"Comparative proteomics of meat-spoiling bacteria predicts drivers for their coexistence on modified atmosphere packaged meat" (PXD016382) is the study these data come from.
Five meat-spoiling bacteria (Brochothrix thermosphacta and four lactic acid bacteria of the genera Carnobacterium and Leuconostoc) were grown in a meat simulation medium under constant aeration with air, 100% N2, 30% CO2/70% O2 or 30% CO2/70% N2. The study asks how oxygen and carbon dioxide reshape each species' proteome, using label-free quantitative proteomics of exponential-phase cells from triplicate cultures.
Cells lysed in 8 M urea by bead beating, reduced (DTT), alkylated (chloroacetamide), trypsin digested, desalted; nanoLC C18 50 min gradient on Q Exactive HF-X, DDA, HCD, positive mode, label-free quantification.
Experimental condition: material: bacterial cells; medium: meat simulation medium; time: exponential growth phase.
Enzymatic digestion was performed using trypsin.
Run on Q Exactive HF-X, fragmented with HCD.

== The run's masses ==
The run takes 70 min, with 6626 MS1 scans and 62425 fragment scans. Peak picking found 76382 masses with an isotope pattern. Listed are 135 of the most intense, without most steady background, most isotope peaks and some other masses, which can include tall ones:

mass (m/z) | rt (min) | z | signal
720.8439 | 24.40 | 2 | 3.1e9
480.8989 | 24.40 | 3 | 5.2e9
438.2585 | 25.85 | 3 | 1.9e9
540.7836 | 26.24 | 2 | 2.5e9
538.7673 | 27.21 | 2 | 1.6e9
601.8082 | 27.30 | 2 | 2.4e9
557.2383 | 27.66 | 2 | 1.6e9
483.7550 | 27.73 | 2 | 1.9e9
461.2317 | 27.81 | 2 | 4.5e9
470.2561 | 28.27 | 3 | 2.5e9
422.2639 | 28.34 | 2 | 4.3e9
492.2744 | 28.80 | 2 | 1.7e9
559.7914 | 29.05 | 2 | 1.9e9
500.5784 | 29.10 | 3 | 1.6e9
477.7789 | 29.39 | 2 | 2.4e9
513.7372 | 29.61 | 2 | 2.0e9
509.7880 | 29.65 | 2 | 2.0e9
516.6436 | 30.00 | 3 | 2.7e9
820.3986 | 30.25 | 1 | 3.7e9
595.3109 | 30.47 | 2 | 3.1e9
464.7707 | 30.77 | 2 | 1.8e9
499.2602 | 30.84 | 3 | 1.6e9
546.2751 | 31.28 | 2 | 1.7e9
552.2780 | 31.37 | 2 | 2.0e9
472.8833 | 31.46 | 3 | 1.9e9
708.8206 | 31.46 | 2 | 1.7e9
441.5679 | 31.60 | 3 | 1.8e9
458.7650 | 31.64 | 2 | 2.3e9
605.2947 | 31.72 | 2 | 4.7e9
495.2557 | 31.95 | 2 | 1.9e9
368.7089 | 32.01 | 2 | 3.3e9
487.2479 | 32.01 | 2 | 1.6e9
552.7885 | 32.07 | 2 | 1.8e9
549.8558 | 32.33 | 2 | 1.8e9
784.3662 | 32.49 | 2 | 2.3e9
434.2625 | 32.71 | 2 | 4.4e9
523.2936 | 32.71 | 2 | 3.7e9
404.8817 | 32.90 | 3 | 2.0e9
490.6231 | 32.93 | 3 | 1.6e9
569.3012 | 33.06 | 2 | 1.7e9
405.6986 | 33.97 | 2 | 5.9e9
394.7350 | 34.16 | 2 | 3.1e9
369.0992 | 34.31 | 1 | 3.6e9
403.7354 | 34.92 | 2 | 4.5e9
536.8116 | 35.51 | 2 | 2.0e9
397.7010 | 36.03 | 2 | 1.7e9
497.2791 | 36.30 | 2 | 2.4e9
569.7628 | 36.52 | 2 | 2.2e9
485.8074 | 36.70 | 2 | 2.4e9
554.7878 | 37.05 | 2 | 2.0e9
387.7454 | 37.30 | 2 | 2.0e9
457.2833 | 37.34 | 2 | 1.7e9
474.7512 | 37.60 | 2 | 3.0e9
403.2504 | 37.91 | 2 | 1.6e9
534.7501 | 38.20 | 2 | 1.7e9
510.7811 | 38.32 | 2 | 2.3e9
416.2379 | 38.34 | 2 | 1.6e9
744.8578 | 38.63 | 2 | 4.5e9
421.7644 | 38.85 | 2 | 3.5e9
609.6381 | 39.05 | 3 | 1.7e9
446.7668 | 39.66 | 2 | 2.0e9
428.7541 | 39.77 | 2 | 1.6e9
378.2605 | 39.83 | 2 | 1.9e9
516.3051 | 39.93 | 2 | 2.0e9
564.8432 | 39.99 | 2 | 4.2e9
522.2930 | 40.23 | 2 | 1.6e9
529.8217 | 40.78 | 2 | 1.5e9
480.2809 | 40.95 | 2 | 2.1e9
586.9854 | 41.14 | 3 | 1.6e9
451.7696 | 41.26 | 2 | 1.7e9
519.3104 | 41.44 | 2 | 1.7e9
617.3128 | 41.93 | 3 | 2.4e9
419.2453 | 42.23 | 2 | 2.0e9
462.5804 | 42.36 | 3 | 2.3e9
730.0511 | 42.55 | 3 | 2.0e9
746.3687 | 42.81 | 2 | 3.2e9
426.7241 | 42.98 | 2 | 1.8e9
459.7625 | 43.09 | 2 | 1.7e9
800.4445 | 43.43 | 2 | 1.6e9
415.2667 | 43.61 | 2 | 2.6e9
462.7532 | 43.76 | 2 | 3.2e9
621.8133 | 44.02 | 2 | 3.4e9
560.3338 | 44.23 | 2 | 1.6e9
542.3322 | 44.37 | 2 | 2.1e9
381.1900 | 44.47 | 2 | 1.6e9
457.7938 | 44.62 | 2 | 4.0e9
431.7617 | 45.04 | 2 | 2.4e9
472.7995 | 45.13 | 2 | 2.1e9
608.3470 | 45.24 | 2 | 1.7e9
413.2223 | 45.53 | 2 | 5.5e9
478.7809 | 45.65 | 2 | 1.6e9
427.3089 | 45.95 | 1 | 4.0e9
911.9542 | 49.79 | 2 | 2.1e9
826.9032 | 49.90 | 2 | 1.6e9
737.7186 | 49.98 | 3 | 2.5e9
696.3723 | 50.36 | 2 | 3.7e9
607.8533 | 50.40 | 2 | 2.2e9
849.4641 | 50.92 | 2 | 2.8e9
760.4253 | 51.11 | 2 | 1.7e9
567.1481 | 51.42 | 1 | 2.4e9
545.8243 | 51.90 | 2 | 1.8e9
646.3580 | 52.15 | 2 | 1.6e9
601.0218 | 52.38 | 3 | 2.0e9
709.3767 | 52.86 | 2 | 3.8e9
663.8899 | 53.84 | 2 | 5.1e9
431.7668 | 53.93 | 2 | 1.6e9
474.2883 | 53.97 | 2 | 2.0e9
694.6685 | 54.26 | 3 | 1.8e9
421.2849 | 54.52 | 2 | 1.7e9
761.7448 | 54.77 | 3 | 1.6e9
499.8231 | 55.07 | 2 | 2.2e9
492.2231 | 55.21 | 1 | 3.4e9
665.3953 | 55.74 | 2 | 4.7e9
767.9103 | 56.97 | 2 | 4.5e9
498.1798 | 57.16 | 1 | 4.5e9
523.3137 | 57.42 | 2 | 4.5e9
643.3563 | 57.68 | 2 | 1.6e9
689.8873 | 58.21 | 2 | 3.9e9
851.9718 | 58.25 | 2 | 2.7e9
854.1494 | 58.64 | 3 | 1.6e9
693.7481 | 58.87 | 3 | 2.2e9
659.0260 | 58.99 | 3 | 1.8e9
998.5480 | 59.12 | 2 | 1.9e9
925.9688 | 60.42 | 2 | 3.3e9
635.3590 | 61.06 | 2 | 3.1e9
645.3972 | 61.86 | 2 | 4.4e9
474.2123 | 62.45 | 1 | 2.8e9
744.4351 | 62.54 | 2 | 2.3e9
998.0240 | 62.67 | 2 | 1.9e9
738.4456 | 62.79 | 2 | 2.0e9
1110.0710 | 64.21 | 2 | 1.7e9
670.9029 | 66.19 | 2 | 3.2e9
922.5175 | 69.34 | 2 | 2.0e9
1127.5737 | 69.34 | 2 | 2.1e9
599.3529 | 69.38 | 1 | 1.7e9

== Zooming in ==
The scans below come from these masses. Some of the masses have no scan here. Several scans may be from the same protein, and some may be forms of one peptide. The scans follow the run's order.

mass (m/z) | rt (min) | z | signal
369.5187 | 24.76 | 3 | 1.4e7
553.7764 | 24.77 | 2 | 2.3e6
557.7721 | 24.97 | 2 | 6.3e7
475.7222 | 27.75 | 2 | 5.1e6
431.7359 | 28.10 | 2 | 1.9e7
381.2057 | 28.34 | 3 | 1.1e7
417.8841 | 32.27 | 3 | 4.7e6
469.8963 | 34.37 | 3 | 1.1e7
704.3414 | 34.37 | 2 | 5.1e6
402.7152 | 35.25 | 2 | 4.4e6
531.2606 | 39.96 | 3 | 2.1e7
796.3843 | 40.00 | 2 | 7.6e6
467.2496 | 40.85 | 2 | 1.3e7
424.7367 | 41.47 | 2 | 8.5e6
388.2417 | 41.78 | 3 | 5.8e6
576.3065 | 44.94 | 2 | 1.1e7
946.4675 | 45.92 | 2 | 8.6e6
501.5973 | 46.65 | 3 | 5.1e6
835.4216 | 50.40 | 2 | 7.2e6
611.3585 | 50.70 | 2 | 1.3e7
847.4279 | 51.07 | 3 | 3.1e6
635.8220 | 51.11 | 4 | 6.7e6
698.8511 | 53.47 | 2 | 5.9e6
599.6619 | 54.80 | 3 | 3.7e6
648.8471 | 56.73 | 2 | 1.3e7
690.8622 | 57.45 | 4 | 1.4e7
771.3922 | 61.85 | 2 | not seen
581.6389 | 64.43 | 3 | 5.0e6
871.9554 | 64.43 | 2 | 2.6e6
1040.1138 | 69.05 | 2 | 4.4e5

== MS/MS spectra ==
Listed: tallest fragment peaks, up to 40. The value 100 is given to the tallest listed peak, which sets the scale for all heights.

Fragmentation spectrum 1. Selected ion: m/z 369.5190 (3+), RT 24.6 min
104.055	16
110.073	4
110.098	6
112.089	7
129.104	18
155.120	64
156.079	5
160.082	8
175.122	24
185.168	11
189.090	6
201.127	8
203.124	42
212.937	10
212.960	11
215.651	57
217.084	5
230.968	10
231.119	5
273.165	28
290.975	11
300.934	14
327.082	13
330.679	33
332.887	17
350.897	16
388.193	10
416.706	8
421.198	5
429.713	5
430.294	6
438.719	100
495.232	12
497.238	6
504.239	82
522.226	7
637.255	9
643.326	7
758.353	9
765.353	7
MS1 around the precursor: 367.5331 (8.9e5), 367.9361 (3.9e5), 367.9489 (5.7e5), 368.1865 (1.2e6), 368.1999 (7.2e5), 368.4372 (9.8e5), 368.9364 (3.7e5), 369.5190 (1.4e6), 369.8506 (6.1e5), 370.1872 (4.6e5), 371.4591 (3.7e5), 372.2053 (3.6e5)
Proposed peptide: VMTDDDVRR
Estimated confidence: 99%
Other possibilities: none in contention
Ion assignments: 175.122 [y_1], 430.294 [y_3], 215.651 [y_3++], 273.165 [y_4++], 330.679 [y_5++], 388.193 [y_6++], 438.719 [y_7++], 504.239 [y_8++], 231.119 [b_2], 643.326 [y_5-NH3], 758.353 [y_6-NH3], 429.713 [y_7-H2O++], 495.232 [y_8-H2O++], 203.124 [a_2], 189.090 [internal-TD-CO], 217.084 [internal-TD], 104.055 [imm. M], 112.089 [imm. R-NH3]

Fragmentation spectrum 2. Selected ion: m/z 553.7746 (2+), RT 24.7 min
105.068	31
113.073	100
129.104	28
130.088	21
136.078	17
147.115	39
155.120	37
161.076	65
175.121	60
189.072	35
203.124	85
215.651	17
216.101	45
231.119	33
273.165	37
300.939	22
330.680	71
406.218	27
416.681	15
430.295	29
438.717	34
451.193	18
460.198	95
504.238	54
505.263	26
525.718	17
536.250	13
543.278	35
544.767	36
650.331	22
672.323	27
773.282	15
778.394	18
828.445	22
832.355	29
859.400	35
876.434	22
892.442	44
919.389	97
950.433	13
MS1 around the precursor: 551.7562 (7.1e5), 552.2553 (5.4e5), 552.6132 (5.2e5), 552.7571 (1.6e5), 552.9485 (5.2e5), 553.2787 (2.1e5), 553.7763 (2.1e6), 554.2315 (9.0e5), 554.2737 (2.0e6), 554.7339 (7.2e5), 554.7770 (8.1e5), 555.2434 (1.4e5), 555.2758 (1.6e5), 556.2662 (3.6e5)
Same neutral mass as scan 1, at another charge and at about the same time. Shared peaks include that scan's b_2, y_1, y_3, y_4++, y_5++, y_7++ and y_8++.
Proposed peptide: VMTDDDVRR
Estimated confidence: 99%
Other possibilities: none in contention
Ion assignments: 175.121 [y_1], 430.295 [y_3], 273.165 [y_4++], 330.680 [y_5++], 876.434 [y_7], 438.717 [y_7++], 504.238 [y_8++], 231.119 [b_2], 859.400 [y_7-NH3], 203.124 [a_2], 544.767 [precursor-H2O++]
Likely interfering peptide: GMSC(cam)EHC(cam)VK/2 at m/z 554.23, with 147.115 [y_1], 189.072 [b_2], 406.218 [y_3], 543.278 [y_4], 672.323 [y_5], 832.355 [y_6], 919.389 [y_7]

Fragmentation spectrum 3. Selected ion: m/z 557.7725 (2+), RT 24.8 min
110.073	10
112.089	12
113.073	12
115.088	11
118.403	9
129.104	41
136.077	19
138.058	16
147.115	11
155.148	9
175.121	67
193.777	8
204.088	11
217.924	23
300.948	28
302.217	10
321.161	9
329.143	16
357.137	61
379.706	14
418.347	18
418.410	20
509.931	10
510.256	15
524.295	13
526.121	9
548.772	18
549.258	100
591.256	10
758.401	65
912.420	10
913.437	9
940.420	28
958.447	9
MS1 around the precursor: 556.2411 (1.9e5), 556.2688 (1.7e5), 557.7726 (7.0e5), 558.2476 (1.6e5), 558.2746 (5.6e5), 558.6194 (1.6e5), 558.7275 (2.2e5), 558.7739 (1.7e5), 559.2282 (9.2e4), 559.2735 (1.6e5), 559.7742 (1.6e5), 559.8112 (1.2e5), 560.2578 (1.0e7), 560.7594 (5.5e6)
Proposed peptide: no confident match

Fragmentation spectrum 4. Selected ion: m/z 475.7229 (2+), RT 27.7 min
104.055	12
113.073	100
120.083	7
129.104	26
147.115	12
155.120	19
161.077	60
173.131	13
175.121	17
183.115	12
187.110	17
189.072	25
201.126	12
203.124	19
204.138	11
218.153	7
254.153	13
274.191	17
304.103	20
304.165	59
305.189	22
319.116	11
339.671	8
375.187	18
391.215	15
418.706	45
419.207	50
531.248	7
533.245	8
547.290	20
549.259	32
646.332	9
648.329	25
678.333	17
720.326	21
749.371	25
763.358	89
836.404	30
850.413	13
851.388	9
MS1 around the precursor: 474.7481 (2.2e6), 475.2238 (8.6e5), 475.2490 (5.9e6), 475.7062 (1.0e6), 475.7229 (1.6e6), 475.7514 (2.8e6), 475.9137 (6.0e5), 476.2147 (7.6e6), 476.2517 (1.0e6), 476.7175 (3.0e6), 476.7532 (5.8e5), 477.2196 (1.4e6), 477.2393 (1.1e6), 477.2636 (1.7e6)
Relative to scan 2, the neutral mass is about 156.10 Da lighter. The peaks in common include scan 2's y_1. Moved by the same mass: that scan's y_3 to 274.191 (y_2 here), y_7 to 720.326 (y_6 here).
Proposed peptide: VMTDDDVR
Estimated confidence: 90%
Other possibilities: none in contention
Ion assignments: 175.121 [y_1], 274.191 [y_2], 720.326 [y_6], 203.124 [a_2], 304.165 [a_3], 104.055 [imm. M]

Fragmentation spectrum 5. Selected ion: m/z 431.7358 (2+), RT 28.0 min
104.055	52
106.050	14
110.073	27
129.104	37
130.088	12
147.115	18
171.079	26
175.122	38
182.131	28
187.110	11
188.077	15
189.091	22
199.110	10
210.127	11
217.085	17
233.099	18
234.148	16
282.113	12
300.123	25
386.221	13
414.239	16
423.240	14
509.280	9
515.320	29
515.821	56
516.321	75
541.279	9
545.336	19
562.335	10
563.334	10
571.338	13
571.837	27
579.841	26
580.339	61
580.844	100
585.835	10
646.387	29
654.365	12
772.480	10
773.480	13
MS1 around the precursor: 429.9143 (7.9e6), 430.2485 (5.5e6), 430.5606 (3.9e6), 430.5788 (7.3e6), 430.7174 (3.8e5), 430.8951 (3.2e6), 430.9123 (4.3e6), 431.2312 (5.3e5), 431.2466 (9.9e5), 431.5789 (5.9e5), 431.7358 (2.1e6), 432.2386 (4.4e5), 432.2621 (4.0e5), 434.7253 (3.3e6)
Proposed peptide: ESTVEIGK
Estimated confidence: 45%
Other possibilities: none in contention
Ion assignments: 147.115 [y_1], 545.336 [y_5], 646.387 [y_6], 217.085 [b_2], 130.088 [y_1-NH3], 187.110 [y_2-NH3], 300.123 [b_3-H2O], 189.091 [a_2]

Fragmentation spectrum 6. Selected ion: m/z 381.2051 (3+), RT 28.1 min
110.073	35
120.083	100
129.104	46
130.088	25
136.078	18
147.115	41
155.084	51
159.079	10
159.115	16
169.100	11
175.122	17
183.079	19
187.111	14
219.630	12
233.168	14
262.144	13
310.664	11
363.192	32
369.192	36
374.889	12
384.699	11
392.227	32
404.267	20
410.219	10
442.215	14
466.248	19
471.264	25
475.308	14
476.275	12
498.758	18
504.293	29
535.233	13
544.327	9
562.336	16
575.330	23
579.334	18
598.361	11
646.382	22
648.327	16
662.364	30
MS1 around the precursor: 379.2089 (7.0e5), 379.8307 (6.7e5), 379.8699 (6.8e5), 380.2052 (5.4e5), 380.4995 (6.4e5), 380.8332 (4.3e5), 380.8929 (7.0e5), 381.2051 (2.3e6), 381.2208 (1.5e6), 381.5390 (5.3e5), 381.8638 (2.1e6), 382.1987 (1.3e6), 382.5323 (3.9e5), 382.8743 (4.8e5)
Proposed peptide: EASAHGIITDK
Estimated confidence: 99%
Other possibilities: none in contention
Ion assignments: 147.115 [y_1], 262.144 [y_2], 363.192 [y_3], 476.275 [y_4], 646.382 [y_6], 392.227 [y_7++], 471.264 [y_9++], 129.104 [y_1-H2O], 130.088 [y_1-NH3], 183.079 [b_2-H2O], 535.233 [b_6-H2O], 110.073 [imm. H]

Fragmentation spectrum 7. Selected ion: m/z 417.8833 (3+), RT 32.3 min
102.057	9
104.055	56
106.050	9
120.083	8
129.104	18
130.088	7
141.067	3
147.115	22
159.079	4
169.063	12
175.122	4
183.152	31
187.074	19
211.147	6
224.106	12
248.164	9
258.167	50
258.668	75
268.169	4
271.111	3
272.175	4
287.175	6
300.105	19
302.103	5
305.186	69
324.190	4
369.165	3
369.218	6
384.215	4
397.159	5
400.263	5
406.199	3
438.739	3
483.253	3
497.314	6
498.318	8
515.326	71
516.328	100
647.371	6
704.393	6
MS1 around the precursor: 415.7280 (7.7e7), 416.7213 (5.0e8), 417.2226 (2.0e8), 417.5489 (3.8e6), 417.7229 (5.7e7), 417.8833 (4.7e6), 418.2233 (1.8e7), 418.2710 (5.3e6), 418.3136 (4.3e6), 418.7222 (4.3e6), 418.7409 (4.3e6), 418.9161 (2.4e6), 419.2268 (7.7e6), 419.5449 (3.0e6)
Proposed peptide: no confident match

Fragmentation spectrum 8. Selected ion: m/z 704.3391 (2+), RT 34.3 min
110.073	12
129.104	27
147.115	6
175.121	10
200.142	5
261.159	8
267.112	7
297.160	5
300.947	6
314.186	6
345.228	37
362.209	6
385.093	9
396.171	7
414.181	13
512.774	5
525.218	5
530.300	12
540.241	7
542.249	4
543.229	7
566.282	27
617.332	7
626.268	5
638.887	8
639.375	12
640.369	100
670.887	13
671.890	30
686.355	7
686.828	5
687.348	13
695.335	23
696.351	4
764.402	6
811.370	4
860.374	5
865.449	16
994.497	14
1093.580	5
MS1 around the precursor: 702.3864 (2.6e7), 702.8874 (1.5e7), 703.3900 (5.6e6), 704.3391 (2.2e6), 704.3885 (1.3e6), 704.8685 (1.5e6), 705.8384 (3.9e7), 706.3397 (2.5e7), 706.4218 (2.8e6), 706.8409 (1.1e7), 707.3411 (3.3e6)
Proposed peptide: EFHETFSPATNK
Estimated confidence: 99%
Other possibilities: none in contention
Ion assignments: 147.115 [y_1], 261.159 [y_2], 362.209 [y_3], 530.300 [y_5], 617.332 [y_6], 764.402 [y_7], 865.449 [y_8], 994.497 [y_9], 566.282 [y_10++], 414.181 [b_3], 543.229 [b_4], 396.171 [b_6++], 129.104 [y_1-H2O], 525.218 [b_4-H2O], 626.268 [b_5-H2O], 860.374 [b_7-H2O], 695.335 [precursor-H2O++], 110.073 [imm. H]

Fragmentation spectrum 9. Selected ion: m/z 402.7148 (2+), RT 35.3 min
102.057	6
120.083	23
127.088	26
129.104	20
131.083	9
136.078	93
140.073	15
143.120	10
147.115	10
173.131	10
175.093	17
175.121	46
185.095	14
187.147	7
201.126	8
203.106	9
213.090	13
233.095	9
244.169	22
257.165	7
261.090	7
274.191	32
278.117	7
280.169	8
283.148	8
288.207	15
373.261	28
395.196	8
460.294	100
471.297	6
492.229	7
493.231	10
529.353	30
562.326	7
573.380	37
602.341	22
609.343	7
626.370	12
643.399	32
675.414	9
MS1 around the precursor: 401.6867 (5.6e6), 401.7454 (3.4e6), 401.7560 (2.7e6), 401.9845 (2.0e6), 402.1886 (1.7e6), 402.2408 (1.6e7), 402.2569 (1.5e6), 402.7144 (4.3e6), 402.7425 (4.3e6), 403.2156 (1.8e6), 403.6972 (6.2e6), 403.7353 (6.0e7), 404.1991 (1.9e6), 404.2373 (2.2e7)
Proposed peptide: AMMLNPK
Estimated confidence: 90%
Other possibilities: none in contention
Ion assignments: 147.115 [y_1], 244.169 [y_2], 471.297 [y_4], 602.341 [y_5], 175.093 [a_2]

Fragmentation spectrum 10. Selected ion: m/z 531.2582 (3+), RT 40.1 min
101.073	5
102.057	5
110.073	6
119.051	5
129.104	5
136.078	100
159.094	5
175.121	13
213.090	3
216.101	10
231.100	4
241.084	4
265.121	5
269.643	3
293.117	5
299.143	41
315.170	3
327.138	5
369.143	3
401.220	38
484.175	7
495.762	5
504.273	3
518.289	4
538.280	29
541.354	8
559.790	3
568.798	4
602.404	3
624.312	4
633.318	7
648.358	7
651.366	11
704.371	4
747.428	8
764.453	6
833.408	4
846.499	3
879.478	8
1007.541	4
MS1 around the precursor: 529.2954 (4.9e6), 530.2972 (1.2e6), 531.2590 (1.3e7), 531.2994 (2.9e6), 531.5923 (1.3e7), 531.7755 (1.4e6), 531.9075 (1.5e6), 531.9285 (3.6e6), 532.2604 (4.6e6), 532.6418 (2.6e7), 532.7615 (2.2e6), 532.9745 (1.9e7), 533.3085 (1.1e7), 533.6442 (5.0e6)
Proposed peptide: YYEEQDLIHPER
Estimated confidence: 99%
Other possibilities: none in contention
Ion assignments: 175.121 [y_1], 401.220 [y_3], 538.280 [y_4], 269.643 [y_4++], 651.366 [y_5], 764.453 [y_6], 879.478 [y_7], 1007.541 [y_8], 504.273 [y_8++], 568.798 [y_9++], 633.318 [y_10++], 327.138 [b_2], 747.428 [y_6-NH3], 495.762 [y_8-NH3++], 559.790 [y_9-H2O++], 624.312 [y_10-H2O++], 299.143 [a_2], 265.121 [internal-YE-CO], 293.117 [internal-YE], 101.073 [imm. Q], 102.057 [imm. E], 110.073 [imm. H], 136.078 [imm. Y]

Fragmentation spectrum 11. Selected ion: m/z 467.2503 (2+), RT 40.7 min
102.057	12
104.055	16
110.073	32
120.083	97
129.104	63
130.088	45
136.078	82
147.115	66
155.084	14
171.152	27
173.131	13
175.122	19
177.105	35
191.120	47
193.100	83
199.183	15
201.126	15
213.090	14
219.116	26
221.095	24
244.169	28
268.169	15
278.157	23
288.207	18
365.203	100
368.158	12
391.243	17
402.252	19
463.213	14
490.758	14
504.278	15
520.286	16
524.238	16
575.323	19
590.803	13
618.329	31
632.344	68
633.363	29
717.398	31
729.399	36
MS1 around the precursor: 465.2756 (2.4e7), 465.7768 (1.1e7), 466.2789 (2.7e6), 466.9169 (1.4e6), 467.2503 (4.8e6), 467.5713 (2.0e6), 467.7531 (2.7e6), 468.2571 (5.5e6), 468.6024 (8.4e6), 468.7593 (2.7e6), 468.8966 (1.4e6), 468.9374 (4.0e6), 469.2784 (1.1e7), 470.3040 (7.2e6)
Proposed peptide: GFPGASELR
Estimated confidence: 95%
Other possibilities: none in contention
Ion assignments: 175.122 [y_1], 288.207 [y_2], 575.323 [y_5], 632.344 [y_6], 729.399 [y_7], 365.203 [y_7++], 177.105 [a_2], 102.057 [imm. E], 120.083 [imm. F]

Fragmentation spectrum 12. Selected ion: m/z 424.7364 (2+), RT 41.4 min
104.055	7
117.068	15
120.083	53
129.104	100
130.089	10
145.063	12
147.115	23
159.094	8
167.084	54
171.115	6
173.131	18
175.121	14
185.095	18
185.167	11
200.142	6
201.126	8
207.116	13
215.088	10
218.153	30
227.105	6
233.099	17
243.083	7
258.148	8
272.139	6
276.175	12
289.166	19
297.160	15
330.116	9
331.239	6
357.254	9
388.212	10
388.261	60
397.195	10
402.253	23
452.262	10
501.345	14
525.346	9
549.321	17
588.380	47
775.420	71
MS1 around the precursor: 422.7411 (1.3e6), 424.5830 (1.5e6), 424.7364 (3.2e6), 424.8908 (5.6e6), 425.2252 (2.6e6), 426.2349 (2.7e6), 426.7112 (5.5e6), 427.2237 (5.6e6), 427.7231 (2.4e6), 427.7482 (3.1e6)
Proposed peptide: EMSLGLAK
Estimated confidence: 99%
Other possibilities: none in contention
Ion assignments: 147.115 [y_1], 218.153 [y_2], 331.239 [y_3], 388.261 [y_4], 501.345 [y_5], 588.380 [y_6], 129.104 [y_1-H2O], 130.089 [y_1-NH3], 200.142 [y_2-H2O], 201.126 [y_2-NH3], 243.083 [b_2-H2O], 330.116 [b_3-H2O], 233.099 [a_2], 258.148 [internal-SLG], 104.055 [imm. M]

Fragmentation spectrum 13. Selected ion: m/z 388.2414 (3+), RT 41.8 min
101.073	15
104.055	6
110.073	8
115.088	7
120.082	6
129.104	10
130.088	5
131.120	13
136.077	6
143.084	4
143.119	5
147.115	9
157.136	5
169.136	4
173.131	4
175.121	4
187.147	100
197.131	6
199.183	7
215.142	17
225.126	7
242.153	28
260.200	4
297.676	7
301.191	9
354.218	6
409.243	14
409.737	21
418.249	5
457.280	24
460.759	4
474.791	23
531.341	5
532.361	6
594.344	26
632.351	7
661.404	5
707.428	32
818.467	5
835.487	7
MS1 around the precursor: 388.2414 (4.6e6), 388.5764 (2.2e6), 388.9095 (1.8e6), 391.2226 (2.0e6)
Proposed peptide: TLLQIHGVGPK
Estimated confidence: 99%
Other possibilities: none in contention
Ion assignments: 147.115 [y_1], 301.191 [y_3], 457.280 [y_5], 594.344 [y_6], 297.676 [y_6++], 707.428 [y_7], 354.218 [y_7++], 835.487 [y_8], 418.249 [y_8++], 474.791 [y_9++], 215.142 [b_2], 129.104 [y_1-H2O], 130.088 [y_1-NH3], 818.467 [y_8-NH3], 409.737 [y_8-NH3++], 197.131 [b_2-H2O], 187.147 [a_2], 242.153 [internal-LQ], 101.073 [imm. Q], 110.073 [imm. H]

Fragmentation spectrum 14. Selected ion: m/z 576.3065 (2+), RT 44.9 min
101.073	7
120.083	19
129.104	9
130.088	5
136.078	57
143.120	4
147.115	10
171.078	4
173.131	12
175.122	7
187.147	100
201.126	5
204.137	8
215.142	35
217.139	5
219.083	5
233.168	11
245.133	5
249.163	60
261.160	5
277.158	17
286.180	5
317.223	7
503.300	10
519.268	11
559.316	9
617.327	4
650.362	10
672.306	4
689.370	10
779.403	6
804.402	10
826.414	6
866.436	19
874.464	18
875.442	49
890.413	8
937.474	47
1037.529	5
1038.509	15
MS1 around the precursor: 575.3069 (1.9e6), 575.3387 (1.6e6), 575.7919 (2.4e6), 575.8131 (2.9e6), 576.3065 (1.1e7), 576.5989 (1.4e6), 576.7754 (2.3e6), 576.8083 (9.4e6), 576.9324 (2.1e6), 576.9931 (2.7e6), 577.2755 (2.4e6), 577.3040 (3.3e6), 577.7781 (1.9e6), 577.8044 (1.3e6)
Proposed peptide: TLASEFEQVK
Estimated confidence: 99%
Other possibilities: none in contention
Ion assignments: 147.115 [y_1], 650.362 [y_5], 779.403 [y_6], 866.436 [y_7], 937.474 [y_8], 215.142 [b_2], 286.180 [b_3], 129.104 [y_1-H2O], 130.088 [y_1-NH3], 187.147 [a_2], 101.073 [imm. Q], 120.083 [imm. F]
Likely interfering peptide: IYADGEWLGK/2 at m/z 576.30, with 204.137 [y_2], 277.158 [b_2], 317.223 [y_3], 689.370 [y_6], 804.402 [y_7], 875.442 [y_8], 1038.509 [y_9]

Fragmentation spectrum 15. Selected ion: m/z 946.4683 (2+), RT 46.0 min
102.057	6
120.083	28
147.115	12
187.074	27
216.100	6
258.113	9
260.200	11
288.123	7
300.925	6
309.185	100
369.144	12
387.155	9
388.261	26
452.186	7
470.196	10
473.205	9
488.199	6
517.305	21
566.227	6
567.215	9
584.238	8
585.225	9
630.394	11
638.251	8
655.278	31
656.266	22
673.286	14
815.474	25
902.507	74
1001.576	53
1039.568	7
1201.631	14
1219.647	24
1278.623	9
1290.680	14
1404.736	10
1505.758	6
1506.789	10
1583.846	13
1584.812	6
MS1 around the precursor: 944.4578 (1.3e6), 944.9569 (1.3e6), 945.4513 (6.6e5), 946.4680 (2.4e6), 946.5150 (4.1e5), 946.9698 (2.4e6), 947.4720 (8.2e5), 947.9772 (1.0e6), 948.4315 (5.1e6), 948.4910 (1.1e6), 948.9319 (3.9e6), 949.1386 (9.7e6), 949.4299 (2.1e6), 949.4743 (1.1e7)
Proposed peptide: no confident match

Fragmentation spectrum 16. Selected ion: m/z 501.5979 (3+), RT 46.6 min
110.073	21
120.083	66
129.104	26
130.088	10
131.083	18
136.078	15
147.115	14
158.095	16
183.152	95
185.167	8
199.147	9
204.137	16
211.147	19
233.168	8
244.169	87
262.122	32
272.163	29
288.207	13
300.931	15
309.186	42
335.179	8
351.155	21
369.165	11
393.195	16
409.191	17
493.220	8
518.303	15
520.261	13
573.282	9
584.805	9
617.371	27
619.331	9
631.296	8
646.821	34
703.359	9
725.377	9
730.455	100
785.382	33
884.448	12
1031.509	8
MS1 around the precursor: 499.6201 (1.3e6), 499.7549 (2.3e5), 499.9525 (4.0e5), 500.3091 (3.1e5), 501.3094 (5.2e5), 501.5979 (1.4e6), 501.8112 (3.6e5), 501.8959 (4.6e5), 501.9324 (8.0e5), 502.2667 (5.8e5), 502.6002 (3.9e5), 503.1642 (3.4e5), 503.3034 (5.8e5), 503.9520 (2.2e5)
Proposed peptide: PIFNFVHQANMGK
Estimated confidence: 99%
Other possibilities: none in contention
Ion assignments: 147.115 [y_1], 204.137 [y_2], 335.179 [y_3], 520.261 [y_5], 785.382 [y_7], 393.195 [y_7++], 884.448 [y_8], 1031.509 [y_9], 573.282 [y_10++], 646.821 [y_11++], 703.359 [y_12++], 211.147 [b_2], 619.331 [b_5], 584.805 [b_10++], 129.104 [y_1-H2O], 130.088 [y_1-NH3], 631.296 [y_6-NH3], 183.152 [a_2], 262.122 [internal-FN], 409.191 [internal-FNF], 110.073 [imm. H], 120.083 [imm. F]

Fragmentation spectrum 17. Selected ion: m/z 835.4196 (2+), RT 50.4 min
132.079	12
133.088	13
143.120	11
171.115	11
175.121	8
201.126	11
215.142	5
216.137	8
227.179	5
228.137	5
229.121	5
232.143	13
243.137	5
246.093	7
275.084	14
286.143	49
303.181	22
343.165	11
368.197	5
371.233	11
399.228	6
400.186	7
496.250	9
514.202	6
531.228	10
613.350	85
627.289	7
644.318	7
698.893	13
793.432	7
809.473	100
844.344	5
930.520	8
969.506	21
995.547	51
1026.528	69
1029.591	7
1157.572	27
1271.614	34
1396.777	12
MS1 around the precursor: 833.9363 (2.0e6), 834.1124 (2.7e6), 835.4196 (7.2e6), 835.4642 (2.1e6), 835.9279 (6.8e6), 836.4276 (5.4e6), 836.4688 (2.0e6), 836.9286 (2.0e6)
Proposed peptide: GIDINMGC(cam)PVPNVAGR
Estimated confidence: 99%
Other possibilities: none in contention
Ion assignments: 175.121 [y_1], 232.143 [y_2], 303.181 [y_3], 613.350 [y_6], 809.473 [y_8], 969.506 [y_9], 1026.528 [y_10], 1157.572 [y_11], 1271.614 [y_12], 171.115 [b_2], 286.143 [b_3], 399.228 [b_4], 644.318 [b_6], 496.250 [b_5-NH3], 627.289 [b_6-NH3], 844.344 [b_8-NH3], 143.120 [a_2], 371.233 [a_4], 201.126 [internal-ID-CO], 228.137 [internal-IN], 229.121 [internal-ID], 246.093 [internal-NM], 343.165 [internal-DIN]

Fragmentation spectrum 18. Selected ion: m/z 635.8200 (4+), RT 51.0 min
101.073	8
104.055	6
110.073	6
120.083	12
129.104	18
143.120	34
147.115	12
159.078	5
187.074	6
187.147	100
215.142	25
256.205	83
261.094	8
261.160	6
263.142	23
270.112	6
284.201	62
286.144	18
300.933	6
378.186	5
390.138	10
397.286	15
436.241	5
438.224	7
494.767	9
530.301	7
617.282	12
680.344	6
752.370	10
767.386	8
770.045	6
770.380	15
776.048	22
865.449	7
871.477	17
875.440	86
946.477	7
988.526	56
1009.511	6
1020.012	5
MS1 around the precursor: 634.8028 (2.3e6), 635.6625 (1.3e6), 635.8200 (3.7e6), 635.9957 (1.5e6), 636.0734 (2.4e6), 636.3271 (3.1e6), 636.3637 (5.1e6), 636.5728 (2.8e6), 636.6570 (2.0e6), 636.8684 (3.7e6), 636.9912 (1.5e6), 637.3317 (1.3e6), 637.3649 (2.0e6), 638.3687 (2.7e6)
Relative to scan 8, the neutral mass is about 1132.59 Da heavier. Recurring here: that scan's y_1, y_2, y_5 and y_8.
Proposed peptide: TLASEFEQVKEFHETFSPATNK
Estimated confidence: 90%
Other possibilities: none in contention
Ion assignments: 147.115 [y_1], 261.160 [y_2], 530.301 [y_5], 865.449 [y_8], 946.477 [y_16++], 1020.012 [y_17++], 680.344 [y_17+++], 752.370 [y_19+++], 776.048 [y_20+++], 215.142 [b_2], 129.104 [y_1-H2O], 187.147 [a_2], 101.073 [imm. Q], 110.073 [imm. H], 120.083 [imm. F]

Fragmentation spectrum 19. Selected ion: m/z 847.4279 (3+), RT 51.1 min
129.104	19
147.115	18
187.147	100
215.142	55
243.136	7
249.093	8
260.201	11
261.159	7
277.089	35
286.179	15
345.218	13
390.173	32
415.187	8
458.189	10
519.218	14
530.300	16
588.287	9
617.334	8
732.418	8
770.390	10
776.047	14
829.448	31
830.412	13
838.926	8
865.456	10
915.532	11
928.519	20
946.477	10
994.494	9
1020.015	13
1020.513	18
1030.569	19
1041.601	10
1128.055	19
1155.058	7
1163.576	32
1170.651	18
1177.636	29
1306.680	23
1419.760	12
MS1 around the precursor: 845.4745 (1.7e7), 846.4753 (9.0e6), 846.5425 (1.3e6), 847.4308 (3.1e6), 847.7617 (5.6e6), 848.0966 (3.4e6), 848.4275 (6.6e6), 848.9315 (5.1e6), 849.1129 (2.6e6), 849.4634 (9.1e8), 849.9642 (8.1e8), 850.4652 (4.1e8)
Same neutral mass as scan 18, at another charge and at about the same time. Recurring here: that scan's b_2, y_1, y_2, y_5, y_8, y_16++, y_17++ and y_20+++.
Proposed peptide: TLASEFEQVKEFHETFSPATNK
Estimated confidence: 90%
Other possibilities: none in contention
Ion assignments: 147.115 [y_1], 261.159 [y_2], 530.300 [y_5], 617.334 [y_6], 865.456 [y_8], 994.494 [y_9], 946.477 [y_16++], 1020.015 [y_17++], 1128.055 [y_19++], 1163.576 [y_20++], 776.047 [y_20+++], 215.142 [b_2], 286.179 [b_3], 129.104 [y_1-H2O], 1155.058 [y_20-NH3++], 187.147 [a_2], 1020.513 [y_17++ isotope]

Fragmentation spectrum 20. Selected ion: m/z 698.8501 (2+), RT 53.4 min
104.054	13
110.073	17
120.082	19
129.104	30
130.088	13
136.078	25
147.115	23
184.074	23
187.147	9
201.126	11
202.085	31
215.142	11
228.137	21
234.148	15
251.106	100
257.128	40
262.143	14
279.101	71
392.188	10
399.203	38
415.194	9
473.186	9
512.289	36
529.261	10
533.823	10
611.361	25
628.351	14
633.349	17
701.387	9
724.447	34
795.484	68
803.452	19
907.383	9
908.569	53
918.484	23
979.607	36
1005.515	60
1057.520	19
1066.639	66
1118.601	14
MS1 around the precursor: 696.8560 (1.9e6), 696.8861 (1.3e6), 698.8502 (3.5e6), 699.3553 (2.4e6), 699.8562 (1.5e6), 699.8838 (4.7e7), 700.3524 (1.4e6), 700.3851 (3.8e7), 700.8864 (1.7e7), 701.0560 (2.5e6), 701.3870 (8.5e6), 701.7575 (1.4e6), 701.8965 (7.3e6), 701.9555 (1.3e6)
Proposed peptide: DYLSDGINMAGIK
Estimated confidence: 99%
Other possibilities: none in contention
Ion assignments: 147.115 [y_1], 633.349 [y_6], 803.452 [y_8], 918.484 [y_9], 1005.515 [y_10], 1118.601 [y_11], 279.101 [b_2], 392.188 [b_3], 129.104 [y_1-H2O], 130.088 [y_1-NH3], 251.106 [a_2], 104.054 [imm. M], 136.078 [imm. Y]

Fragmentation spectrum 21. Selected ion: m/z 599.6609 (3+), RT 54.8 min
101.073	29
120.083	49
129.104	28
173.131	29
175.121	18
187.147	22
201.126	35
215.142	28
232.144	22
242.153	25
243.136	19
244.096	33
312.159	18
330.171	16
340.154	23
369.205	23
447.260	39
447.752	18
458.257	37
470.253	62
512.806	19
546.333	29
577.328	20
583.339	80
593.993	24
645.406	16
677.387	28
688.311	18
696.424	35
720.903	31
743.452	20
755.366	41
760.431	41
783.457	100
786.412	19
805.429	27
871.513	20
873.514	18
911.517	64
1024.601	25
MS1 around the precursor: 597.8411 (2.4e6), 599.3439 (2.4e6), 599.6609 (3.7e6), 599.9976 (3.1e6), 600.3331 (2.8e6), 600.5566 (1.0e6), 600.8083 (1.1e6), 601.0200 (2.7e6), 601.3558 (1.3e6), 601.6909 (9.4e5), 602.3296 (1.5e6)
Proposed peptide: QDLSSLEIQSILTHGR
Estimated confidence: 99%
Other possibilities: none in contention
Ion assignments: 175.121 [y_1], 232.144 [y_2], 369.205 [y_3], 470.253 [y_4], 583.339 [y_5], 696.424 [y_6], 783.457 [y_7], 911.517 [y_8], 1024.601 [y_9], 512.806 [y_9++], 577.328 [y_10++], 677.387 [y_12++], 720.903 [y_13++], 244.096 [b_2], 447.260 [y_8-H2O++], 447.752 [y_8-NH3++], 340.154 [b_3-NH3], 755.366 [b_7-H2O], 101.073 [a_1], 593.993 [precursor-NH3+++], 173.131 [internal-LS-CO], 187.147 [internal-LT-CO], 201.126 [internal-LS], 215.142 [internal-LT], 242.153 [internal-IQ], 243.136 [internal-LE], 312.159 [internal-SLE-H2O], 330.171 [internal-SLE]
Likely interfering peptide: VVTHDGITVLDVVSNVK/3 at m/z 599.01, with 546.333 [y_5], 645.406 [y_6], 760.431 [y_7], 873.514 [y_8]

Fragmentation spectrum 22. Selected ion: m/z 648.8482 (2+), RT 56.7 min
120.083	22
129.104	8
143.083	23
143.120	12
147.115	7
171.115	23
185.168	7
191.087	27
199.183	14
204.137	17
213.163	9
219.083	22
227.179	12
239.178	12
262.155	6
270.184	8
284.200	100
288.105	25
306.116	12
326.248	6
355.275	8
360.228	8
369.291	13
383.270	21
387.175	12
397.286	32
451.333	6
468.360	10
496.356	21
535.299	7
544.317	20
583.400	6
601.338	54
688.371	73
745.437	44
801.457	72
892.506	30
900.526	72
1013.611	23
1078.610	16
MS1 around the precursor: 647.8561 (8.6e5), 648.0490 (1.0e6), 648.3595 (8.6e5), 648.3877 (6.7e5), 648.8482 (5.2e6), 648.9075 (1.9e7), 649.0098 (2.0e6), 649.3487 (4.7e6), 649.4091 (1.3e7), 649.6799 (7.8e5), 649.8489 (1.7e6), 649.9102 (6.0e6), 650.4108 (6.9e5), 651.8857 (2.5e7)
Proposed peptide: SMSVFPIGTVMK
Estimated confidence: 99%
Other possibilities: none in contention
Ion assignments: 147.115 [y_1], 535.299 [y_5], 745.437 [y_7], 892.506 [y_8], 1078.610 [y_10], 219.083 [b_2], 306.116 [b_3], 129.104 [y_1-H2O], 288.105 [b_3-H2O], 387.175 [b_4-H2O], 191.087 [a_2], 120.083 [imm. F]
Likely interfering peptide: GLLIVLSGPSGVGK/2 at m/z 648.91, with 171.115 [b_2], 204.137 [y_2], 284.200 [b_3], 360.228 [y_4], 397.286 [b_4], 496.356 [b_5], 544.317 [y_6], 601.338 [y_7], 688.371 [y_8], 801.457 [y_9], 900.526 [y_10], 1013.611 [y_11]

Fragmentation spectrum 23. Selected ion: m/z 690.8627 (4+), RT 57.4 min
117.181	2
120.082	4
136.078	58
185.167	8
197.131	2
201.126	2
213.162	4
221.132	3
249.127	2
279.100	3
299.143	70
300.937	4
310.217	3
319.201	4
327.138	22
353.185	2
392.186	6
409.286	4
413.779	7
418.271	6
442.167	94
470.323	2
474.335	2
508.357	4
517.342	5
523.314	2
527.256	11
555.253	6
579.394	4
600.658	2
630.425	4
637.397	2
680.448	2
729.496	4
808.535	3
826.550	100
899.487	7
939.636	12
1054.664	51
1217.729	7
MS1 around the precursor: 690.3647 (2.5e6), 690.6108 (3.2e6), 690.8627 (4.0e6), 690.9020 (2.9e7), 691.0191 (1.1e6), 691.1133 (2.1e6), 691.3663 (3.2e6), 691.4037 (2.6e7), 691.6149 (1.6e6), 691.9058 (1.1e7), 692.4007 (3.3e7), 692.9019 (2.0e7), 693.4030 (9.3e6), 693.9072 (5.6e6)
Proposed peptide: unidentified

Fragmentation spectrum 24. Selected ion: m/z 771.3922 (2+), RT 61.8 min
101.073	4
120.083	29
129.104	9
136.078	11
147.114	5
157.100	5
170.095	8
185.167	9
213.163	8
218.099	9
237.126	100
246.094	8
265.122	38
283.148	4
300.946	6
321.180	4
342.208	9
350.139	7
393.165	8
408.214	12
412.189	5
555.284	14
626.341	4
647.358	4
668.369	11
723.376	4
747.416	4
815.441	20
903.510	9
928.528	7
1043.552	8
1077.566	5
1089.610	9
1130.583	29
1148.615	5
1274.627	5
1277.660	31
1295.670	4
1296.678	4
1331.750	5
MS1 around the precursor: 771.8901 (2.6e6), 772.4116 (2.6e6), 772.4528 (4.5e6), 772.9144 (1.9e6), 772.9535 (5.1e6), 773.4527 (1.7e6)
Proposed peptide: TYFSDIFLFSSSK
Estimated confidence: 99%
Other possibilities: none in contention
Ion assignments: 147.114 [y_1], 321.180 [y_3], 408.214 [y_4], 555.284 [y_5], 668.369 [y_6], 815.441 [y_7], 928.528 [y_8], 1043.552 [y_9], 1130.583 [y_10], 1277.660 [y_11], 265.122 [b_2], 412.189 [b_3], 129.104 [y_1-H2O], 237.126 [a_2], 350.139 [internal-FSD], 120.083 [imm. F], 136.078 [imm. Y]

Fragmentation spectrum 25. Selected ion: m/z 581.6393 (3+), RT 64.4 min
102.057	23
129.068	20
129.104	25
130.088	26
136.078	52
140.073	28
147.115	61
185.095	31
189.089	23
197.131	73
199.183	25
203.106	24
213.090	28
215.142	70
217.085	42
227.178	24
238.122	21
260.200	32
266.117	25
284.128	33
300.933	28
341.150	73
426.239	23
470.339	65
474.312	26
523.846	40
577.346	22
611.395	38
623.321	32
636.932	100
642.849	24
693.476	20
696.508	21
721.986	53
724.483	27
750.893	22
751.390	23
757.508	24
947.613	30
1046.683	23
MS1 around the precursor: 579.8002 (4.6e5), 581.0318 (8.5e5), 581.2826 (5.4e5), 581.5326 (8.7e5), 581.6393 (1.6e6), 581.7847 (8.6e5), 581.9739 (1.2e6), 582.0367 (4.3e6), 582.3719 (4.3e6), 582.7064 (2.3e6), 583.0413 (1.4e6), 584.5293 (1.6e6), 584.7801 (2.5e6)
Proposed peptide: EISEMENWITHLLK
Estimated confidence: 90%
Other possibilities: none in contention
Ion assignments: 147.115 [y_1], 260.200 [y_2], 611.395 [y_5], 724.483 [y_6], 642.849 [y_10++], 750.893 [y_12++], 129.104 [y_1-H2O], 130.088 [y_1-NH3], 102.057 [a_1], 215.142 [a_2], 751.390 [y_12++ isotope]

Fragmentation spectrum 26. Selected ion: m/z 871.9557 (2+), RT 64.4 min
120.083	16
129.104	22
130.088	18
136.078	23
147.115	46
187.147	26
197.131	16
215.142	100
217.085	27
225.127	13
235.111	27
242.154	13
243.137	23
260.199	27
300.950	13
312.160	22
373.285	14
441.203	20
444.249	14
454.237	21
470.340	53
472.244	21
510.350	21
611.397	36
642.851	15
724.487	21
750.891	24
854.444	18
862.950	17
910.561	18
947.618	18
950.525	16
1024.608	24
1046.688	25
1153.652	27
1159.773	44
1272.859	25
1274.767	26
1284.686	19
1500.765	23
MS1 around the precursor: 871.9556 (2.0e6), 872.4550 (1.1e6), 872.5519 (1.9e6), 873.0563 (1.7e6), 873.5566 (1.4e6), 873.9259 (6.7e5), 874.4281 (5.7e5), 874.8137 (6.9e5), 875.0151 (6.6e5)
The same neutral mass as scan 25, at another charge and at about the same time. Recurring here: that scan's y_1, y_2, y_5, y_6, y_10++ and y_12++.
Proposed peptide: EISEMENWITHLLK
Estimated confidence: 99%
Other possibilities: none in contention
Ion assignments: 147.115 [y_1], 260.199 [y_2], 373.285 [y_3], 510.350 [y_4], 611.397 [y_5], 724.487 [y_6], 910.561 [y_7], 1024.608 [y_8], 1153.652 [y_9], 1284.686 [y_10], 642.851 [y_10++], 1500.765 [y_12], 750.891 [y_12++], 243.137 [b_2], 129.104 [y_1-H2O], 130.088 [y_1-NH3], 225.127 [b_2-H2O], 312.160 [b_3-H2O], 441.203 [b_4-H2O], 215.142 [a_2], 862.950 [precursor-H2O++], 217.085 [internal-SE]

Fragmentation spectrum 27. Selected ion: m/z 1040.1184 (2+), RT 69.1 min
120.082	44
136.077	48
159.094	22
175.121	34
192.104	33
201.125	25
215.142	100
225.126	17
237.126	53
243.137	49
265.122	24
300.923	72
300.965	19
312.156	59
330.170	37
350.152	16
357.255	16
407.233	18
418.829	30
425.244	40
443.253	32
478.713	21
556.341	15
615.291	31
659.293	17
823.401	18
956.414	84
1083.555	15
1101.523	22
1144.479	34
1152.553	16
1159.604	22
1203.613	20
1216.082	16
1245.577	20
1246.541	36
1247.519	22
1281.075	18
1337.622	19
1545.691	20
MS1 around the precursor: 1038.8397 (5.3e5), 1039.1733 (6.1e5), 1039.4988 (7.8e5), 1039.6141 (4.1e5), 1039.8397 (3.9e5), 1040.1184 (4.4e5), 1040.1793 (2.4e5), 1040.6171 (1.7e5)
Proposed peptide: not identified

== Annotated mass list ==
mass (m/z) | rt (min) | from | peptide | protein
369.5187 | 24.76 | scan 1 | VMTDDDVRR | MerR family transcriptional regulator (A0AAW9K034)
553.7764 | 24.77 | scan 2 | VMTDDDVRR | MerR family transcriptional regulator (A0AAW9K034)
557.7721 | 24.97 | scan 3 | unknown | -
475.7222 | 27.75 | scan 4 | VMTDDDVR | MerR family transcriptional regulator (A0AAW9K034)
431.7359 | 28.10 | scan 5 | ESTVEIGK (only a guess) | ATP-binding cassette domain-containing protein (A0AAW9K370), if the peptide is right
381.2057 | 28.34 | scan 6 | EASAHGIITDK | DNA-directed RNA polymerase subunit alpha C-terminal domain-containing protein (A0AAW9K770)
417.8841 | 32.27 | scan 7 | unknown | -
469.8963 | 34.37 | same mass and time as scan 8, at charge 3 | EFHETFSPATNK | HAD family hydrolase (A0AAW9K8W1)
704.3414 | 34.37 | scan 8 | EFHETFSPATNK | HAD family hydrolase (A0AAW9K8W1)
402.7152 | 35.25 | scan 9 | AMMLNPK | ATP-binding cassette domain-containing protein (A0AAW9K370)
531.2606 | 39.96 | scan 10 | YYEEQDLIHPER | MerR family transcriptional regulator (A0AAW9K034)
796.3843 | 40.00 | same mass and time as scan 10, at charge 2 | YYEEQDLIHPER | MerR family transcriptional regulator (A0AAW9K034)
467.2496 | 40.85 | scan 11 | GFPGASELR | tRNA-dihydrouridine synthase (A0AAW9JUZ8)
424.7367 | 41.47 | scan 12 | EMSLGLAK | tRNA-dihydrouridine synthase (A0AAW9JUZ8)
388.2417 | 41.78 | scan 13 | TLLQIHGVGPK | DNA-directed RNA polymerase subunit alpha C-terminal domain-containing protein (A0AAW9K770)
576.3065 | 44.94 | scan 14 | TLASEFEQVK | HAD family hydrolase (A0AAW9K8W1)
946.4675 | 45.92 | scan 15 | unknown | -
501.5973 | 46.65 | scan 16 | PIFNFVHQANMGK | HAD family hydrolase (A0AAW9K8W1)
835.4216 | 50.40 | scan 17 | GIDINMGC(cam)PVPNVAGR | tRNA-dihydrouridine synthase (A0AAW9JUZ8)
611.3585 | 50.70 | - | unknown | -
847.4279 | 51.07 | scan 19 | TLASEFEQVKEFHETFSPATNK | HAD family hydrolase (A0AAW9K8W1)
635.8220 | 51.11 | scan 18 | TLASEFEQVKEFHETFSPATNK | HAD family hydrolase (A0AAW9K8W1)
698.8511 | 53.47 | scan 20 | DYLSDGINMAGIK | MerR family transcriptional regulator (A0AAW9K034)
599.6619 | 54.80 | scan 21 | QDLSSLEIQSILTHGR | DNA-directed RNA polymerase subunit alpha C-terminal domain-containing protein (A0AAW9K770)
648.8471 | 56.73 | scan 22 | SMSVFPIGTVMK | MerR family transcriptional regulator (A0AAW9K034)
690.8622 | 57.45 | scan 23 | unknown | -
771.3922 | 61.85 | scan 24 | TYFSDIFLFSSSK | DNA-directed RNA polymerase subunit alpha C-terminal domain-containing protein (A0AAW9K770)
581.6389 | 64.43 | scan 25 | EISEMENWITHLLK | tRNA-dihydrouridine synthase (A0AAW9JUZ8)
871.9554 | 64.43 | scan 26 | EISEMENWITHLLK | tRNA-dihydrouridine synthase (A0AAW9JUZ8)
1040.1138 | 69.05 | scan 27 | unknown | -

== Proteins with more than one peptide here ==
- Scans 1, 2, 4, 10, 20 and 22: 5 peptides of MerR family transcriptional regulator (RAK27_06215, A0AAW9K034). These scans cover residues 9-20, 31-42, 63-75 and 95-103 of its 130 residues.
- Scans 6, 13, 21 and 24: 4 peptides of DNA-directed RNA polymerase subunit alpha C-terminal domain-containing protein (RAK27_13110, A0AAW9K770). These scans cover residues 33-43, 134-160 and 165-177 of its 205 residues.
- Scans 8, 14, 16, 18 and 19: 4 peptides of HAD family hydrolase (RAK27_16435, A0AAW9K8W1). These scans cover residues 2-23 and 115-127 of its 169 residues.
- Scans 11, 12, 17, 25 and 26: 4 peptides of tRNA-dihydrouridine synthase (RAK27_12265, A0AAW9JUZ8). These scans cover residues 86-93, 98-113, 150-163 and 289-297 of its 327 residues.